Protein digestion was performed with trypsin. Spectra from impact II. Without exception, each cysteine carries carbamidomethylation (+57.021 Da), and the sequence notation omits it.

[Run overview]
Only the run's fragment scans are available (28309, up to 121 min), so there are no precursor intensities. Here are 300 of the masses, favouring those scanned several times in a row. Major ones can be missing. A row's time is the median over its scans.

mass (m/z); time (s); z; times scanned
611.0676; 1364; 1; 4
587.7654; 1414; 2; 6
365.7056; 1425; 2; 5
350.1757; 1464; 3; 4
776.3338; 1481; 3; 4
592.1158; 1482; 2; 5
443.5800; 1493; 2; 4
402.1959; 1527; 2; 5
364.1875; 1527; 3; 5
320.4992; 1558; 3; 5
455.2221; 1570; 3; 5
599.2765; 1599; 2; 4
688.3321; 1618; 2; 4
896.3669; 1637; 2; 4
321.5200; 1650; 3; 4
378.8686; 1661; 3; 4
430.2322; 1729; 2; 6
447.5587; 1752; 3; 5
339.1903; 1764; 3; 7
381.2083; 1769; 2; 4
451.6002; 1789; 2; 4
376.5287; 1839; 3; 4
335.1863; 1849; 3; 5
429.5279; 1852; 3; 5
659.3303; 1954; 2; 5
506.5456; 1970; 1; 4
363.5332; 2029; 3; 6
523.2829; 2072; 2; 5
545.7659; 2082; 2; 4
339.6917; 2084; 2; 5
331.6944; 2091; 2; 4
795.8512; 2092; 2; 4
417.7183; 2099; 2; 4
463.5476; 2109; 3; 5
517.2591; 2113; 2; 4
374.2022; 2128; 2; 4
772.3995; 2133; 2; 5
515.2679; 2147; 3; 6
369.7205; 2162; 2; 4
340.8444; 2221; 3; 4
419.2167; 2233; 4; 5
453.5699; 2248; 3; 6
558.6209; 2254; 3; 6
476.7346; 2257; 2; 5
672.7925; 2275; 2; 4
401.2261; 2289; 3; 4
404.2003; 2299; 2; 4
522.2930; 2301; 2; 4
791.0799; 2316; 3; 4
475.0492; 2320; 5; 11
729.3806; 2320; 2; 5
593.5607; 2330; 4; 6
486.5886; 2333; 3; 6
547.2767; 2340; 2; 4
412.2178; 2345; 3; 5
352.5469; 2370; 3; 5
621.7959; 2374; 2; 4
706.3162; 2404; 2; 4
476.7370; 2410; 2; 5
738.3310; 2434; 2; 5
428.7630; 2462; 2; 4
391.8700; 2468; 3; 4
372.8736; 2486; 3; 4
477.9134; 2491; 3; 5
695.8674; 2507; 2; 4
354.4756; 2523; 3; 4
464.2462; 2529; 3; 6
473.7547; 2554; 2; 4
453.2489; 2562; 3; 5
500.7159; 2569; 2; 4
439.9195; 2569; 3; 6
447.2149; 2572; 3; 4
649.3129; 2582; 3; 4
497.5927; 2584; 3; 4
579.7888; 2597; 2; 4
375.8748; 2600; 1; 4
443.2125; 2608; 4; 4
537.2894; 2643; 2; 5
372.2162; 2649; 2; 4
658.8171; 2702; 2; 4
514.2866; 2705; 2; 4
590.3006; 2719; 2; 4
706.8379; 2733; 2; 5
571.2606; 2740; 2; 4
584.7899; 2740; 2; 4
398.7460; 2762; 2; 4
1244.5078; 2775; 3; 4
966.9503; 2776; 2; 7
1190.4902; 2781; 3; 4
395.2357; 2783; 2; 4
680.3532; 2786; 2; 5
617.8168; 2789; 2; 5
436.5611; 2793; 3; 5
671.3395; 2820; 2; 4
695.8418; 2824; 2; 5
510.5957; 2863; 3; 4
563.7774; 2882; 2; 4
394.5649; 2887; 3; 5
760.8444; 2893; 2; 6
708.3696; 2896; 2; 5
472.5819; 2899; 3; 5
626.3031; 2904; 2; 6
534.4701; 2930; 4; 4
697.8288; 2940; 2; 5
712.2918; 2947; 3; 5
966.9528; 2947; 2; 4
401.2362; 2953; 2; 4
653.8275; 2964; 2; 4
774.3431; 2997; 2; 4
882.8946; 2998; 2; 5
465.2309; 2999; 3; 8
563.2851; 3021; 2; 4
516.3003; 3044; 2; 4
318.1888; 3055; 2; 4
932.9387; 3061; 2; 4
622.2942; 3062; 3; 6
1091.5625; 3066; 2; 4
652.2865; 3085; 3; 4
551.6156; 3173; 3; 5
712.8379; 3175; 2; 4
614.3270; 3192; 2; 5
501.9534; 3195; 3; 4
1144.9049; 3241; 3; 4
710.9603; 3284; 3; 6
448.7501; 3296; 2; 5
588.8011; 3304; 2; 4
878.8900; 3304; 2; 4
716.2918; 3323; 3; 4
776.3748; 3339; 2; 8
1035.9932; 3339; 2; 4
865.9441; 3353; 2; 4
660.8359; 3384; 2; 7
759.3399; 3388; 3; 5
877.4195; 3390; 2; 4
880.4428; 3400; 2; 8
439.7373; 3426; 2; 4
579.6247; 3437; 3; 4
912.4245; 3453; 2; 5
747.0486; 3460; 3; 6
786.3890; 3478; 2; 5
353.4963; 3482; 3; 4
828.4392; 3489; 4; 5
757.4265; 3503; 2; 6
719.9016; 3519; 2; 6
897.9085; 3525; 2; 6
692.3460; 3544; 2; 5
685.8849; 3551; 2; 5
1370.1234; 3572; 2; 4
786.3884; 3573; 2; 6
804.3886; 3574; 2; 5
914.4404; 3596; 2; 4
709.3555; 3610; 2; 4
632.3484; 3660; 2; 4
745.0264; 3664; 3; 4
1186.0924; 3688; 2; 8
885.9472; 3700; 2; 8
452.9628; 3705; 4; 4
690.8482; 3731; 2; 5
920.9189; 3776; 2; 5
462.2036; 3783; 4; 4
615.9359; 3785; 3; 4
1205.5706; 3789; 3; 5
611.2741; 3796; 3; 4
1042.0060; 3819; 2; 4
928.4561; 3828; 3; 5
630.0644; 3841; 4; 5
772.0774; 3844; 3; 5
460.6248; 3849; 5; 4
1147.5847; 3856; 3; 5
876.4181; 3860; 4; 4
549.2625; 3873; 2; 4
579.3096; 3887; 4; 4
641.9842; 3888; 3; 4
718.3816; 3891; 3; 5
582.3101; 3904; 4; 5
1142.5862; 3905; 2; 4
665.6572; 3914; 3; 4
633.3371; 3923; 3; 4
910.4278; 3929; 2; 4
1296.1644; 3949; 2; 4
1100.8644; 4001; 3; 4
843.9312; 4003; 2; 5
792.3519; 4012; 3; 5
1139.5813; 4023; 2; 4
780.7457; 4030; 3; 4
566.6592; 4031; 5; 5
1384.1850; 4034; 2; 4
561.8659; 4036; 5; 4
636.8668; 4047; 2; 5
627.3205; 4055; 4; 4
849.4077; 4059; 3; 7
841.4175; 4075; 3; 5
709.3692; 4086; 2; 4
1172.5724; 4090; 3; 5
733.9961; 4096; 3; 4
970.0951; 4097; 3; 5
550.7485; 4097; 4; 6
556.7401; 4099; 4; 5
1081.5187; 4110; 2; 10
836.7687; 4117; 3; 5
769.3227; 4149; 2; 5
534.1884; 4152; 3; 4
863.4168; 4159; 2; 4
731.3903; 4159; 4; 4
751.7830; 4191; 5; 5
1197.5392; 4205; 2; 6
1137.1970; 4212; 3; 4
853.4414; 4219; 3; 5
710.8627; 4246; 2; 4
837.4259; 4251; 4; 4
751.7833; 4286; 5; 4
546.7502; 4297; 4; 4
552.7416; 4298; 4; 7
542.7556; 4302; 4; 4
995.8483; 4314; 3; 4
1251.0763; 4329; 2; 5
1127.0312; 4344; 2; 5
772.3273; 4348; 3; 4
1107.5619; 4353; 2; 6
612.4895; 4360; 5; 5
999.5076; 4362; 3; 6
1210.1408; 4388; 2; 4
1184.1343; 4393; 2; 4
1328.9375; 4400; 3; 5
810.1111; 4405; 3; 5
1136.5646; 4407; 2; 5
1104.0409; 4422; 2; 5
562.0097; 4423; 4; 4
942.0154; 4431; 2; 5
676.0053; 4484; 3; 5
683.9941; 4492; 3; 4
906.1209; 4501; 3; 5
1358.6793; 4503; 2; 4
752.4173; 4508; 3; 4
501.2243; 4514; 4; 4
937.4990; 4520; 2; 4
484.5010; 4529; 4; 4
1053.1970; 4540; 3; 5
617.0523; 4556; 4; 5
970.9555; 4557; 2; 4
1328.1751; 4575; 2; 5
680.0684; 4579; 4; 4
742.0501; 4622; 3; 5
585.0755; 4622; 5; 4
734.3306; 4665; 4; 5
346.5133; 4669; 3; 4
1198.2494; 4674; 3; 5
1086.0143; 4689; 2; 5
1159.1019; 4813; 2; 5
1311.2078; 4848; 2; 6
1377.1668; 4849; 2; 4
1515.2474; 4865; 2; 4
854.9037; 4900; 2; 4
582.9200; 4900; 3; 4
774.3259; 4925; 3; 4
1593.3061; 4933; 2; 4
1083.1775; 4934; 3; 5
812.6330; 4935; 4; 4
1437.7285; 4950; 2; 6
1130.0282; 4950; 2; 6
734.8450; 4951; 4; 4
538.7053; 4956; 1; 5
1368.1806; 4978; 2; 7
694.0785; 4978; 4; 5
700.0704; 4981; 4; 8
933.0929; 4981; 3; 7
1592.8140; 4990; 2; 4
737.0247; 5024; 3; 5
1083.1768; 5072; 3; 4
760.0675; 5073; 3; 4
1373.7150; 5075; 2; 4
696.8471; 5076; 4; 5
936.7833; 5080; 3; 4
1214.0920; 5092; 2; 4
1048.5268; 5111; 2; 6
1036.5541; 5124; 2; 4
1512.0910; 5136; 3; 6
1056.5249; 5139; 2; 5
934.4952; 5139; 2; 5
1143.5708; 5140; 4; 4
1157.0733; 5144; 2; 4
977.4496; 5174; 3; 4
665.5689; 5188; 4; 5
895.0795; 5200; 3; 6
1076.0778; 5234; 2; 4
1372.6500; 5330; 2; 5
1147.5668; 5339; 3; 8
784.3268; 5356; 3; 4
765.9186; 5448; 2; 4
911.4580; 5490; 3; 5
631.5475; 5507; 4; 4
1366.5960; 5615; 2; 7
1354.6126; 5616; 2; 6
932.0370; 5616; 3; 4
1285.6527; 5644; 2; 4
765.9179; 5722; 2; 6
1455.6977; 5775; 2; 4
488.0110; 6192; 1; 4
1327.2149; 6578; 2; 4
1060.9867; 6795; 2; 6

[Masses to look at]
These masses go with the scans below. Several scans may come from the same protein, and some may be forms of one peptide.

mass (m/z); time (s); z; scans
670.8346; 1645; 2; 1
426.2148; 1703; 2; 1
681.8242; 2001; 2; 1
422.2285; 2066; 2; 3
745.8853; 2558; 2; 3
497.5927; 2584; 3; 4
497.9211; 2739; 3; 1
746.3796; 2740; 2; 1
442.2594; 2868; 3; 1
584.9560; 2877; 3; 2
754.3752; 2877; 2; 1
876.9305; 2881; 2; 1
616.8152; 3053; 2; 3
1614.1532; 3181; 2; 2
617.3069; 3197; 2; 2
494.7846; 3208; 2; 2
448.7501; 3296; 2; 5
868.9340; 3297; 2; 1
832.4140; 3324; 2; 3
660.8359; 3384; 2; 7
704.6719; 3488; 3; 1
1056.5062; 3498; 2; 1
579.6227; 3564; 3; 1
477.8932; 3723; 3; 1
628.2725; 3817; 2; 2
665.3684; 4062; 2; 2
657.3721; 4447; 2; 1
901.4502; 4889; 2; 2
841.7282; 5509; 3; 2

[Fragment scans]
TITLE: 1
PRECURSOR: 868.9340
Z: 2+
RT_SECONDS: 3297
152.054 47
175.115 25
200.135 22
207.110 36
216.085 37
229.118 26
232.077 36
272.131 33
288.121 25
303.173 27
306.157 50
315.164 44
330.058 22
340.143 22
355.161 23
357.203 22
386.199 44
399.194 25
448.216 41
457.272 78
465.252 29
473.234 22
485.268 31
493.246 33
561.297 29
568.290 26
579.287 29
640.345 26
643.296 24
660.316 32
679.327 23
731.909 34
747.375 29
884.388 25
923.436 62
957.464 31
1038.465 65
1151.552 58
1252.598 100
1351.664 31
Possible identities:
1. KADAVTLDGGMVFEAGR [very high, 99%]
Fragment annotation:
y3	303.173
b3	315.164
b4	386.199
a5	457.272
b5	485.268
y5	579.287
y9	923.436
y10	1038.465
y11	1151.552
y12	1252.598
y13	1351.664

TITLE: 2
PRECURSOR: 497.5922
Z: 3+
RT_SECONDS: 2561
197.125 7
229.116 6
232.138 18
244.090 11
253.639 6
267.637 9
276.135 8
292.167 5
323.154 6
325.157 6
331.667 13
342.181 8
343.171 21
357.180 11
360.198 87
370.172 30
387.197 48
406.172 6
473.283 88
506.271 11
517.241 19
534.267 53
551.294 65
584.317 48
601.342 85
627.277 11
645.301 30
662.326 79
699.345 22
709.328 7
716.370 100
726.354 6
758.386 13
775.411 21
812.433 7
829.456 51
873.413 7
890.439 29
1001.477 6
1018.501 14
Possible identities:
1. KGSNFQLDQLQGR [very high, 99%]
Fragment annotation:
y2	232.138
b5^2+	267.637
int(FQ)	276.135
b6-NH3^2+	323.154
b6^2+	331.667
y3-NH3	343.171
int(QLD)	357.180
y3	360.198
b4-NH3	370.172
b4	387.197
int(GSNF)	406.172
y4	473.283
a5	506.271
b5-NH3	517.241
b5	534.267
y5-NH3	584.317
y5	601.342
b6-NH3	645.301
b6	662.326
y6-NH3	699.345
y6	716.370
b7-NH3	758.386
b7	775.411
y7-NH3	812.433
y7	829.456
b8-NH3	873.413
b8	890.439
b9-NH3	1001.477
b9	1018.501

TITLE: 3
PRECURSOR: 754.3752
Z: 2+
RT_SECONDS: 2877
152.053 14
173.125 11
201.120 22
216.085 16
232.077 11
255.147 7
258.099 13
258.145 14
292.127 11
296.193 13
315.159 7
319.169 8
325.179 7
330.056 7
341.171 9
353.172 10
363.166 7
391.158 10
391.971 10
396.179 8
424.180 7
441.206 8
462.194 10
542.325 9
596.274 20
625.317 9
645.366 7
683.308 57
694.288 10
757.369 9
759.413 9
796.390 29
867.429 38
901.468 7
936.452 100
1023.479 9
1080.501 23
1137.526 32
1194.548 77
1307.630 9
Possible identities:
1. SLGLWTTSPESSSR [low, 40%]
Fragment annotation:
b2	201.120
b3	258.145
b7	759.413
y10	1137.526
y12	1307.630

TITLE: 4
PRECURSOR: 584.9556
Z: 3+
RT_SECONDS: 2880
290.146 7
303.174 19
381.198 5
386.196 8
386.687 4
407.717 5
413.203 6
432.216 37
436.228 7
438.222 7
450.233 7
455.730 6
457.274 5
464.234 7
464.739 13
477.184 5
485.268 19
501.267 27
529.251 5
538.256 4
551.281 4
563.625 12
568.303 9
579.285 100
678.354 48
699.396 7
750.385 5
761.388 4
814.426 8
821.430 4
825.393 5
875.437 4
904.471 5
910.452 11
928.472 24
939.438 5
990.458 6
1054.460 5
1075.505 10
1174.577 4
Relative to scan 1, this peptide measures about 15.99 Da heavier. Recurring here: scan 1's b4, b5, y3 and y5. Shifted by that mass: that scan's y9 to 939.438, y10 to 1054.460.
Possible identities:
1. KADAVTLDGGM(+15.99)VFEAGR [very high, 99%]
Fragment annotation:
y5^2+	290.146
y3	303.174
y7-CH4SO^2+	381.198
b4	386.196
b8^2+	407.717
y7^2+	413.203
y4	432.216
b9^2+	436.228
b10-H2O^2+	455.730
a5	457.274
b10^2+	464.739
b5	485.268
b11-H2O^2+	529.251
b11^2+	538.256
prec-CH4SO^3+	563.625
b6-H2O	568.303
y5	579.285
y6	678.354
b7	699.396
y7-CH4SO	761.388
b8	814.426
y7	825.393
y9-CH4SO	875.437
b10-H2O	910.452
b10	928.472
y9	939.438
y10-CH4SO	990.458
y10	1054.460
b11	1075.505
b12	1174.577

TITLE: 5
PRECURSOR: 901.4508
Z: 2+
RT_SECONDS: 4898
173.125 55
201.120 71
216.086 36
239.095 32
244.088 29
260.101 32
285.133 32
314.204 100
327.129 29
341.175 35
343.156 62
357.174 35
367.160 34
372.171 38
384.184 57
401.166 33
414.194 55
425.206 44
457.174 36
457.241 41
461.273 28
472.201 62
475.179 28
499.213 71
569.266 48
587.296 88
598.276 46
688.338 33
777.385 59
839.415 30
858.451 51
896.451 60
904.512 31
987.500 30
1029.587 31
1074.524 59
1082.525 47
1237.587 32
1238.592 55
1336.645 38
Possible identities:
1. SLLFMQWGQIVDHDL [very high, 99%]
Fragment annotation:
a2	173.125
b2	201.120
b3	314.204
y3	384.184
b4	461.273
y4	499.213
y5	598.276
y7	839.415
y8	896.451
b9-NH3	1074.524
y9	1082.525

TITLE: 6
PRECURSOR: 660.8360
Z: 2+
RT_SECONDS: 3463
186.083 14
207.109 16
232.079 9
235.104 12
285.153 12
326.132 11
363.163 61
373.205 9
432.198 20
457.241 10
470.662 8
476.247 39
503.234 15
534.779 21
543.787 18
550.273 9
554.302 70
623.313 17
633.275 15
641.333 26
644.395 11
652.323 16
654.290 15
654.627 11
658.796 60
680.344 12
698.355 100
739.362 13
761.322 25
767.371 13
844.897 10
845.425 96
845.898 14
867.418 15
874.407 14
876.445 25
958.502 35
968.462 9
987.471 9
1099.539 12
Possible identities:
1. SFQLFGSPPGQR [very high, 99%]
Fragment annotation:
a2	207.109
b2	235.104
b3	363.163
y4	457.241
b4	476.247
y10-H2O^2+	534.779
y10^2+	543.787
y5	554.302
b5	623.313
y6	641.333
prec-NH3^2+	652.323
b6	680.344
y7	698.355
b7	767.371
y8	845.425
y9	958.502

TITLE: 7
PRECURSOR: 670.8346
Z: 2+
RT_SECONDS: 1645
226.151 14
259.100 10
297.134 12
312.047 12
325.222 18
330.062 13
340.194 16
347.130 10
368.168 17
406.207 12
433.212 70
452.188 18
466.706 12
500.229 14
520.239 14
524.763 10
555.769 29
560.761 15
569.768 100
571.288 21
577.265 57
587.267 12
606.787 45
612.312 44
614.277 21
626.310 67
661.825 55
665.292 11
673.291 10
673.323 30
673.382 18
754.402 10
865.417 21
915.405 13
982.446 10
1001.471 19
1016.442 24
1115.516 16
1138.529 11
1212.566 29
Possible identities:
1. KPVTEAQSCHLA [very high, 99%]
Fragment annotation:
b2	226.151
b3	325.222
y3	340.194
y4	500.229
b10-H2O^2+	560.761
b10^2+	569.768
y5	587.267
y11^2+	606.787
b11^2+	626.310
prec-H2O^2+	661.825
b7	754.402
y8	915.405
b9	1001.471
y9	1016.442
y10	1115.516
b10	1138.529
y11	1212.566

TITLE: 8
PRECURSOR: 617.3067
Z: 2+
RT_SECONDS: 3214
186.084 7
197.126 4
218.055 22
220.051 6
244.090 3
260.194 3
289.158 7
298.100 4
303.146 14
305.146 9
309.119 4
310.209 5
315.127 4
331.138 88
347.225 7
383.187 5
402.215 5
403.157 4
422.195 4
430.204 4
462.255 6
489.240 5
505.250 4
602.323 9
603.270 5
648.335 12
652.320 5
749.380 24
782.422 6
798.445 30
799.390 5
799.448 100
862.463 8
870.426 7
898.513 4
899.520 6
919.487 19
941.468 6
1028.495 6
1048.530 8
Possible identities:
1. ANEGLTWN(+0.98)SLK [very high, 99%]
Fragment annotation:
b2	186.084
y2	260.194
b3-NH3	298.100
b3	315.127
y3	347.225
int(TWN(+0.98))	403.157
y4	462.255
y5	648.335
y6	749.380
y7	862.463
y8	919.487
y9	1048.530

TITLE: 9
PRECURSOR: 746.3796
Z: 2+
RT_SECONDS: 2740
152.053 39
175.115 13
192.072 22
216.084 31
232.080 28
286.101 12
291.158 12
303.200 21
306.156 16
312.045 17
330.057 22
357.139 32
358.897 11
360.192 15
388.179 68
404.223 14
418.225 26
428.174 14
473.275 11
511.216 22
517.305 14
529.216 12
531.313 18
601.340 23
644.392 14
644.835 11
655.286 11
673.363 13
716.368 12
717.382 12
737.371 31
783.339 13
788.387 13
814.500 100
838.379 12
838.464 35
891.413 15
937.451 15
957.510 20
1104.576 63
Compared with scan 2, this peptide measures about 0.99 Da heavier. Shared peaks include that scan's y3, y4, y5 and y6. Moved by the same mass: scan 2's b4 to 388.179, b8 to 891.413.
Possible identities:
1. KGSN(+0.98)FQLDQLQGR [very high, 98%]
Fragment annotation:
y1	175.115
y3	360.192
b4	388.179
y4	473.275
y5	601.340
y6	716.368
prec-H2O^2+	737.371
b8	891.413
y8	957.510
y9	1104.576

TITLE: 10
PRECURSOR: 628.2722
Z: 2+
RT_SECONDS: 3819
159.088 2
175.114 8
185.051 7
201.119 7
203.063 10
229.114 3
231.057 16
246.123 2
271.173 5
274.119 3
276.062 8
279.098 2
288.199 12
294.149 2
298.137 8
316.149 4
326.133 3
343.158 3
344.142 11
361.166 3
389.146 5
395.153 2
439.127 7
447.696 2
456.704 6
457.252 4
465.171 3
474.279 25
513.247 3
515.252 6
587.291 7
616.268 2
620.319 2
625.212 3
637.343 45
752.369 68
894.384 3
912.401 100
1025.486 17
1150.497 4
Possible identities:
1. DDLCDYWIR [very high, 99%]
Fragment annotation:
a2	203.063
b2	231.057
y2-NH3	271.173
int(LC)	274.119
int(CD)	276.062
int(DY)	279.098
y2	288.199
a3	316.149
b3-H2O	326.133
b3	344.142
int(DLC)	389.146
int(CDY)	439.127
y6-H2O^2+	447.696
y6^2+	456.704
y3-NH3	457.252
int(DYW)	465.171
y3	474.279
y7^2+	513.247
y4-NH3	620.319
y4	637.343
y5	752.369
y6-H2O	894.384
y6	912.401
y7	1025.486

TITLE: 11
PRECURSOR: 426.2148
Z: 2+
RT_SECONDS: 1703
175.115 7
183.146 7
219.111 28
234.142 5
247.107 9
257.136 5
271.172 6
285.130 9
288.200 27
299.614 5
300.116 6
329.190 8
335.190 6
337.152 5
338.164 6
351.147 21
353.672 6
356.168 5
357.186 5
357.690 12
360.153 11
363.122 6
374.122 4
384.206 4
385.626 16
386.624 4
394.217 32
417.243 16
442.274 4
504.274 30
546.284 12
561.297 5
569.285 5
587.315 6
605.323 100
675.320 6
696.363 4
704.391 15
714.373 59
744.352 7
Possible identities:
1. M(+15.99)VTSELR [very high, 99%]
Fragment annotation:
y1	175.115
a2	219.111
b2	247.107
y2-NH3	271.172
y2	288.200
prec-CH4SO^2+	394.217
y3	417.243
y4	504.274
y5-H2O	587.315
y5	605.323
y6	704.391

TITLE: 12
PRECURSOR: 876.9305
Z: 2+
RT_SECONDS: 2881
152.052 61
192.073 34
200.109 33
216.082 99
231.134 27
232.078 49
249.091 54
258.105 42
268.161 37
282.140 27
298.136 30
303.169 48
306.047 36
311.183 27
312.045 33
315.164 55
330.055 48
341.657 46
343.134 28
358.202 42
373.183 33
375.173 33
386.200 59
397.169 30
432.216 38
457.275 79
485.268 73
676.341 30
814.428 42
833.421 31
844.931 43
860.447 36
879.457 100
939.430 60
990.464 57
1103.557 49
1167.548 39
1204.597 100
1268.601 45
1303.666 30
Same neutral mass as scan 4, in a different charge state and at about the same time. Recurring here: scan 4's b4, b5, b8, y3, y4 and y9.
Possible identities:
1. KADAVTLDGGM(+15.99)VFEAGR [high, 90%]
Fragment annotation:
int(ADA)	258.105
b3-NH3	298.136
y3	303.169
b3	315.164
b4	386.200
y4	432.216
a5	457.275
b5	485.268
b8	814.428
prec-CH4SO^2+	844.931
y9	939.430
y11	1167.548
y12	1268.601

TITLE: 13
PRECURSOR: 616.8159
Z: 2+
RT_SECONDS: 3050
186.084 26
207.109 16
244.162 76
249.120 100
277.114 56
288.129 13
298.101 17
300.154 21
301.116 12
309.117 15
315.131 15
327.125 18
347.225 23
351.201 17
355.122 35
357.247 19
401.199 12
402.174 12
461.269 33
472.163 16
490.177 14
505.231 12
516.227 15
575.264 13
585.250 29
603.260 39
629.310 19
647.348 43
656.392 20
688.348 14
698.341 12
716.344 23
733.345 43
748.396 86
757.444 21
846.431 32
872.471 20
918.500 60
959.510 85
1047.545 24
Relative to scan 8, the neutral mass is about 0.98 Da lighter. The peaks in common include that scan's b2, b3 and y3. Moved by the same mass: scan 8's y4 to 461.269, y5 to 647.348, y6 to 748.396, y8 to 918.500, y9 to 1047.545.
Possible identities:
1. ANEGLTWNSLK [very high, 99%]
Fragment annotation:
b2	186.084
b3-NH3	298.101
int(EGL)	300.154
b3	315.131
y3	347.225
b4-NH3	355.122
int(EGLT)	401.199
int(TWN)	402.174
y4	461.269
y5	647.348
y6	748.396
y8	918.500
y9	1047.545

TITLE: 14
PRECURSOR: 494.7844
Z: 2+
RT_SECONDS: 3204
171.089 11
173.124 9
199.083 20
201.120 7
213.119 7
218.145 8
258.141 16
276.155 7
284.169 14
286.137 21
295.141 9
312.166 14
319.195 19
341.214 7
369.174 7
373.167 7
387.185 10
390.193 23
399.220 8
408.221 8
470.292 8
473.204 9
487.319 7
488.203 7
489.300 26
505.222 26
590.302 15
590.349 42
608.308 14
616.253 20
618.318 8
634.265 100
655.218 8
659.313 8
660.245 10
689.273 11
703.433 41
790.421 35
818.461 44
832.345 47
Possible identities:
1. IGDIVKSEK [low, 60%]
Fragment annotation:
a3	258.141
y2	276.155
b3	286.137
b4	399.220
y5	590.349
y6	703.433
y7	818.461

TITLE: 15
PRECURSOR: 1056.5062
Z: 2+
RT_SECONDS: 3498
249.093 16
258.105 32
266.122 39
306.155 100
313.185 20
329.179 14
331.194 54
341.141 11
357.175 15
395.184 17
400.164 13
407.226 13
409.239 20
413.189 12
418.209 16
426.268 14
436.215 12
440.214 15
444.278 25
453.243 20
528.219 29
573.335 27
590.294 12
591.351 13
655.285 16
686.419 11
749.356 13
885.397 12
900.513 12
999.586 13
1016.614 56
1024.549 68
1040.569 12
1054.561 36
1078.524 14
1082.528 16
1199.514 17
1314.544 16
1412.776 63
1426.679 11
Possible identities:
1. ADAVTLDGGMVFEAGRDPYK [high, 90%]
Fragment annotation:
b3	258.105
a4	329.179
b4	357.175
y3	407.226
b5-H2O	440.214
y9	1082.528
y13	1426.679

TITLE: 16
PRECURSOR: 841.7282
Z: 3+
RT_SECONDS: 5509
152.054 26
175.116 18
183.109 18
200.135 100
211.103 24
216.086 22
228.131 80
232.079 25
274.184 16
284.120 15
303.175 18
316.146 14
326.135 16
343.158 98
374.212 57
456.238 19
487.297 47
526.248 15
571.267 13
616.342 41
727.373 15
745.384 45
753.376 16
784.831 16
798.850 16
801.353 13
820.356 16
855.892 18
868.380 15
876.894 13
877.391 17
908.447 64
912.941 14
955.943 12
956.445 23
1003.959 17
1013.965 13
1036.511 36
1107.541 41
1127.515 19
Possible identities: unidentified

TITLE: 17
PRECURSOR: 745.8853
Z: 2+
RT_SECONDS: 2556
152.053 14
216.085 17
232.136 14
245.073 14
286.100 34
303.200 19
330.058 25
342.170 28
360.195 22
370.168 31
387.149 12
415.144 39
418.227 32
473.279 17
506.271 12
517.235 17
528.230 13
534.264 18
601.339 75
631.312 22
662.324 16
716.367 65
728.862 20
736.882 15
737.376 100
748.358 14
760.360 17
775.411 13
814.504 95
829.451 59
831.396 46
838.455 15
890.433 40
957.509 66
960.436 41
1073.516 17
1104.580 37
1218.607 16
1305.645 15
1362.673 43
Same neutral mass as scan 2, in a different charge state and at about the same time. Shared peaks include scan 2's b7, b8, y2, y3, y4, y5, y6 and y7.
Possible identities:
1. KGSNFQLDQLQGR [very high, 99%]
Fragment annotation:
y2	232.136
y3	360.195
b4-NH3	370.168
y4	473.279
a5	506.271
b5-NH3	517.235
b5	534.264
y5	601.339
b6	662.324
y6	716.367
prec-H2O^2+	736.882
prec-NH3^2+	737.376
b7	775.411
y7	829.451
b8	890.433
y8	957.509
y9	1104.580
y10	1218.607
y11	1305.645
y12	1362.673

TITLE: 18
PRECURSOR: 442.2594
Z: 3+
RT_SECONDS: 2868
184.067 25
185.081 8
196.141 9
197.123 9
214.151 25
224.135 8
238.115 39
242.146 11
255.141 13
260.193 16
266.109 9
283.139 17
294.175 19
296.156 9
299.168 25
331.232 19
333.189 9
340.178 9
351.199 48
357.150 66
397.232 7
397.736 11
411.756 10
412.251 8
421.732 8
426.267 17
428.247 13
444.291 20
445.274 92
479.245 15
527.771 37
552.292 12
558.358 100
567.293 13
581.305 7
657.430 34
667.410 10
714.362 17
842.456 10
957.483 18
Possible identities: no reliable match

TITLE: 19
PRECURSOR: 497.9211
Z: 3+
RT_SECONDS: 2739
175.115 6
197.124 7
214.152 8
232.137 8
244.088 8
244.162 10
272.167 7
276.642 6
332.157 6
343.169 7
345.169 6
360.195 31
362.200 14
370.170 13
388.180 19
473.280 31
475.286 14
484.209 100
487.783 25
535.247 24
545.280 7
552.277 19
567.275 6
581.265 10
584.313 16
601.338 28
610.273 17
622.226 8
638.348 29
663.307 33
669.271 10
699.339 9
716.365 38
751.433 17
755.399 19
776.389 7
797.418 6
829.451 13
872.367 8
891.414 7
Same neutral mass as scan 9, at another charge and at about the same time. Shared peaks include scan 9's b4, b8, y1, y3, y4, y5 and y6.
Possible identities:
1. KGSN(+0.98)FQLDQLQGR [high, 95%]
Fragment annotation:
y1	175.115
y2	232.137
b6^2+	332.157
y3-NH3	343.169
y3	360.195
b4-H2O	370.170
b4	388.180
y4	473.280
b5	535.247
y5-NH3	584.313
y5	601.338
b6	663.307
y6-NH3	699.339
y6	716.365
b7	776.389
y7	829.451
b8	891.414

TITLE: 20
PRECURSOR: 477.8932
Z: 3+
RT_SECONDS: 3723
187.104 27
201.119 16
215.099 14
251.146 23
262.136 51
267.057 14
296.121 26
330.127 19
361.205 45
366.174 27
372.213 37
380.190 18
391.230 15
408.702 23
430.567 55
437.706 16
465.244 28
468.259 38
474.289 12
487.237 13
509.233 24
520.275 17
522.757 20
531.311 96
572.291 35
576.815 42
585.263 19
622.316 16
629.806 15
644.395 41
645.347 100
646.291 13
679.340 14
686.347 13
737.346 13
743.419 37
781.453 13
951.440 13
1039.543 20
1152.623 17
Possible identities:
1. (+42.01)-MDVFM(+15.99)KGLSM(+15.99)AK [low, 60%]
Fragment annotation:
y9^2+	522.757
y10^2+	572.291
y6	622.316
y11^2+	629.806

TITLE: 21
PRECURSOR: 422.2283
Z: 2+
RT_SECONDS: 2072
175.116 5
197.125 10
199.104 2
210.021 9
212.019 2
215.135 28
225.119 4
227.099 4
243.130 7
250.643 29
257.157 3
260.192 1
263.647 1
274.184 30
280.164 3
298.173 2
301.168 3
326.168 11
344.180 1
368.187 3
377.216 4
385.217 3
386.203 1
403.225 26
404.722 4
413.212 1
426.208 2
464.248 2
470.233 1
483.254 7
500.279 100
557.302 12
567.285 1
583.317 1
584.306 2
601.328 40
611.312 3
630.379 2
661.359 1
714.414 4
Possible identities:
1. ELTPEVR [very high, 99%]
Fragment annotation:
y1	175.116
int(TP)	199.104
a2	215.135
b2-H2O	225.119
int(PE)	227.099
b2	243.130
y4^2+	250.643
y2-NH3	257.157
y2	274.184
y5^2+	301.168
b3-H2O	326.168
b3	344.180
y3-H2O	385.217
y3-NH3	386.203
y3	403.225
y4-NH3	483.254
y4	500.279
y5-H2O	583.317
y5-NH3	584.306
y5	601.328
y6	714.414

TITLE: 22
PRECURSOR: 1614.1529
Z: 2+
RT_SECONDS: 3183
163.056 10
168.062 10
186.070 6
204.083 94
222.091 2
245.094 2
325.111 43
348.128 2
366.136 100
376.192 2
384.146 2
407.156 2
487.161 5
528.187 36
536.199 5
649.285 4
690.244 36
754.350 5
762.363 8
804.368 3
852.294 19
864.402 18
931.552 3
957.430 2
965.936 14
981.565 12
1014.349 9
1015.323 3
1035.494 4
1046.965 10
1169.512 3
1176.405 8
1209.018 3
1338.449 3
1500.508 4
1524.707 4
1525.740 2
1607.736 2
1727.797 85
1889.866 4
Possible identities:
1. DQYELLCLN(+1702.58)NSR [high, 90%]
Fragment annotation:
oxonium HexNAc	204.083
oxonium HexHexNAc	366.136
y3	376.192
b3	407.156
oxonium Hex2HexNAc	528.187
b4	536.199
b5	649.285
b6	762.363
Y1^2+	864.402
Y2^2+	965.936
b8	1035.494
Y3^2+	1046.965
Y5^2+	1209.018
Y0	1524.707
Y1	1727.797

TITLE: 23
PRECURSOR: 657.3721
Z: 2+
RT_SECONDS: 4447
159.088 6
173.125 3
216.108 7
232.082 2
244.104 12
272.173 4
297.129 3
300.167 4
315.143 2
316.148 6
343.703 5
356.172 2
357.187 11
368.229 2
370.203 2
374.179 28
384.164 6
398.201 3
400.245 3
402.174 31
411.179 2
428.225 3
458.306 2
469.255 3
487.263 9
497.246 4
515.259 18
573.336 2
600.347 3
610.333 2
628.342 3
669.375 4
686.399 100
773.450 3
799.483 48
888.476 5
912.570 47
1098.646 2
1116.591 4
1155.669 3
Possible identities:
1. SAGWIIPMGILR [very high, 99%]
Fragment annotation:
int(AGW)	315.143
y6^2+	343.703
a4	374.179
b4-H2O	384.164
y7^2+	400.245
b4	402.174
int(AGWI)	428.225
y4	458.306
a5	487.263
b5-H2O	497.246
b5	515.259
a6	600.347
b6-H2O	610.333
b6	628.342
y6-NH3	669.375
y6	686.399
y7	799.483
y8	912.570
y9	1098.646
y10	1155.669

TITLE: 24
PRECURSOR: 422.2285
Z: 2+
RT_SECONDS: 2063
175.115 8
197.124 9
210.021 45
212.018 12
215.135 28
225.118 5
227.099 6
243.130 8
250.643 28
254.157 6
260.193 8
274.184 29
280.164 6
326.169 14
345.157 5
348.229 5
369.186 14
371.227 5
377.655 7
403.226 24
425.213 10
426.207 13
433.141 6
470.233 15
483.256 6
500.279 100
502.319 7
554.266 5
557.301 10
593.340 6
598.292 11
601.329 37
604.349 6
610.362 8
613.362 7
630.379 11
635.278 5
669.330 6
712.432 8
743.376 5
Same precursor as scan 21 and at about the same time. Recurring here: that scan's b2, y1, y2, y3, y4, y4^2+ and y5.
Possible identities:
1. ELTPEVR [high, 95%]
Fragment annotation:
y1	175.115
a2	215.135
b2-H2O	225.118
int(PE)	227.099
b2	243.130
y4^2+	250.643
y2	274.184
b3-H2O	326.169
y3	403.226
y4-NH3	483.256
y4	500.279
y5	601.329
b6	669.330

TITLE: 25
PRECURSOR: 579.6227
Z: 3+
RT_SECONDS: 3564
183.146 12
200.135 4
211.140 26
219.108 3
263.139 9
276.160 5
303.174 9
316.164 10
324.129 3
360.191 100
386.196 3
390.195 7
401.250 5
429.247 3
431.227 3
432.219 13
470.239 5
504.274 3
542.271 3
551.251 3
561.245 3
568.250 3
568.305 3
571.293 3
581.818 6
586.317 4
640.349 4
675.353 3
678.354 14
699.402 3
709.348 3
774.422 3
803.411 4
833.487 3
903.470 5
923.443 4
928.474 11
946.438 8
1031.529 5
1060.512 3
Same neutral mass as scan 1, at another charge, but 4 min later. Recurring here: scan 1's b4, y3 and y9.
Possible identities:
1. KADAVTLDGGMVFEAGR [very high, 99%]
Fragment annotation:
b2	200.135
y3	303.174
b4	386.196
y4	432.219
b6-H2O	568.305
b6	586.317
y6	678.354
b7	699.402
b14-NH3^2+	709.348
y9	923.443
b10	928.474

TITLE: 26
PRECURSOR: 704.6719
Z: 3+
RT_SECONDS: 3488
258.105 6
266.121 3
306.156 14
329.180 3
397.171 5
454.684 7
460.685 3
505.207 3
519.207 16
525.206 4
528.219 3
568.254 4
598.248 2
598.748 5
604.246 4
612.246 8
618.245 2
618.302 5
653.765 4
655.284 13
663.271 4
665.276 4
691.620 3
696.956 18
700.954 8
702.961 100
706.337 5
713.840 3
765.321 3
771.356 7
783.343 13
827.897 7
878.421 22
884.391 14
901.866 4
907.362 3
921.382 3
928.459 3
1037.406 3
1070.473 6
Possible identities:
1. ADAVTLDGGMVFEAGRDPYK [high, 90%]
Fragment annotation:
b3	258.105
y13^2+	713.840
y14^2+	771.356
y15^2+	827.897
y16^2+	878.421

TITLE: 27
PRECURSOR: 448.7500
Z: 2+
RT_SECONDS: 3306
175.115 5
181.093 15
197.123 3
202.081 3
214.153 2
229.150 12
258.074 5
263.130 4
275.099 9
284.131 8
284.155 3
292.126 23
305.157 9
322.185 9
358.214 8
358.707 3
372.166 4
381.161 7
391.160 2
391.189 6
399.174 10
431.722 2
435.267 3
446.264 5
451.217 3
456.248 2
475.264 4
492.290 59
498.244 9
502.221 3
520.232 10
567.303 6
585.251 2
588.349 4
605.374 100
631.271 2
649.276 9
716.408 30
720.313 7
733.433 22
Possible identities: no confident match

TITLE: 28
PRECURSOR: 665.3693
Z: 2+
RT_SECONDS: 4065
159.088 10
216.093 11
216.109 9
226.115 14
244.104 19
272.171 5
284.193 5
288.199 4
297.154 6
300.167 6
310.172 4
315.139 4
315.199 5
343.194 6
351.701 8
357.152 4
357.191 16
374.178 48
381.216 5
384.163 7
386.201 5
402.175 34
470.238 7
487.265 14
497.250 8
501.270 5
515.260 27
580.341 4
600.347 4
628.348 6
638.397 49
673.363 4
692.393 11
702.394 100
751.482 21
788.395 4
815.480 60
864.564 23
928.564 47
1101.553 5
Against scan 23, the neutral mass is about 15.99 Da heavier. Recurring here: that scan's b4, b5 and b6. Shifted by that mass, divided by the ion's charge: that scan's y6 to 702.394, y6^2+ to 351.701, y7 to 815.480, y8 to 928.564.
Possible identities:
1. SAGWIIPM(+15.99)GILR [moderate, 80%]
Fragment annotation:
y2	288.199
int(WI)	300.167
y6^2+	351.701
int(GWI)	357.191
b4-H2O	384.163
b4	402.175
a5	487.265
b5-H2O	497.250
b5	515.260
a6	600.347
b6	628.348
y6-CH4SO	638.397
y6	702.394
y7-CH4SO	751.482
y7	815.480
y8-CH4SO	864.564
y8	928.564

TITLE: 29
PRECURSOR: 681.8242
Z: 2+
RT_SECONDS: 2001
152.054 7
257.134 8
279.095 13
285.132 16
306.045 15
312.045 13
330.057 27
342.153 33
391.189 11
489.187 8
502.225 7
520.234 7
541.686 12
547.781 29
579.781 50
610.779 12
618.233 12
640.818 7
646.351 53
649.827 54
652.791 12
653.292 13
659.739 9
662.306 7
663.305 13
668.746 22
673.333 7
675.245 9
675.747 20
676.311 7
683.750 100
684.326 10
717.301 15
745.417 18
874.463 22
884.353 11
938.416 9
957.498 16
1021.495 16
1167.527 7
Possible identities:
1. FGHM(+15.99)EVPSTVSR [high, 90%]
Fragment annotation:
b3	342.153
b4	489.187
y10-CH4SO^2+	547.781
y10^2+	579.781
b5	618.233
y6	646.351
prec-CH4SO^2+	649.827
b6	717.301
y7	745.417
y8	874.463
y9-CH4SO	957.498
y9	1021.495

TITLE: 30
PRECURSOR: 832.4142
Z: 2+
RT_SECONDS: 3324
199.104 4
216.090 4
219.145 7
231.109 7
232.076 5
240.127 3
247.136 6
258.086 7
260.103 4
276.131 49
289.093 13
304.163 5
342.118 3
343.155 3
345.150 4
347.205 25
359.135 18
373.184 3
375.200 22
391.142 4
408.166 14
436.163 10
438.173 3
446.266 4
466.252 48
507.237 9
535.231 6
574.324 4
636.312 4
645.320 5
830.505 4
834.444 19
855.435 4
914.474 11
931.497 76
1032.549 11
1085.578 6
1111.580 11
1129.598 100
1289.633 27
Possible identities:
1. AGFVCPTPPYQSLAR [very high, 99%]
Fragment annotation:
b3	276.131
int(GFV)	304.163
a4	347.205
int(CPT)	359.135
b4	375.200
y4	446.266
y8^2+	466.252
a5	507.237
b5	535.231
y5	574.324
y11-H2O^2+	636.312
y11^2+	645.320
y7	834.444
y8-NH3	914.474
y8	931.497
y9	1032.549
y10-H2O	1111.580
y10	1129.598
y11	1289.633

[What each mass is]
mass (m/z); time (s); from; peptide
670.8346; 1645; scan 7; KPVTEAQSCHLA
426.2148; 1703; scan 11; M(+15.99)VTSELR
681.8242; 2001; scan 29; FGHM(+15.99)EVPSTVSR
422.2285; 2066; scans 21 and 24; ELTPEVR
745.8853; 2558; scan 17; KGSNFQLDQLQGR
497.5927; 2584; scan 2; KGSNFQLDQLQGR
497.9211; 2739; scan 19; KGSN(+0.98)FQLDQLQGR
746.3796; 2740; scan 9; KGSN(+0.98)FQLDQLQGR
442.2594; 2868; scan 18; no label
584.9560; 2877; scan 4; KADAVTLDGGM(+15.99)VFEAGR
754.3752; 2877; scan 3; SLGLWTTSPESSSR (only a guess)
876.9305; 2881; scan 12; KADAVTLDGGM(+15.99)VFEAGR
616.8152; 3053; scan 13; ANEGLTWNSLK
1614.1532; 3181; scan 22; DQYELLCLN(+1702.58)NSR
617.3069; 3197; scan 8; ANEGLTWN(+0.98)SLK
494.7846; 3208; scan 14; IGDIVKSEK (uncertain)
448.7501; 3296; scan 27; no label
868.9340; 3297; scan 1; KADAVTLDGGMVFEAGR
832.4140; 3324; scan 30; AGFVCPTPPYQSLAR
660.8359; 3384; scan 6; SFQLFGSPPGQR
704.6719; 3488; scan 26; ADAVTLDGGMVFEAGRDPYK
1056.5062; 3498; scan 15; ADAVTLDGGMVFEAGRDPYK
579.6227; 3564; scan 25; KADAVTLDGGMVFEAGR
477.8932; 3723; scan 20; (+42.01)-MDVFM(+15.99)KGLSM(+15.99)AK (uncertain)
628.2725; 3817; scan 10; DDLCDYWIR
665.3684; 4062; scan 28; SAGWIIPM(+15.99)GILR (uncertain)
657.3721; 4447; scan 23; SAGWIIPMGILR
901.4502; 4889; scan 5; SLLFMQWGQIVDHDL
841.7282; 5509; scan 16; no label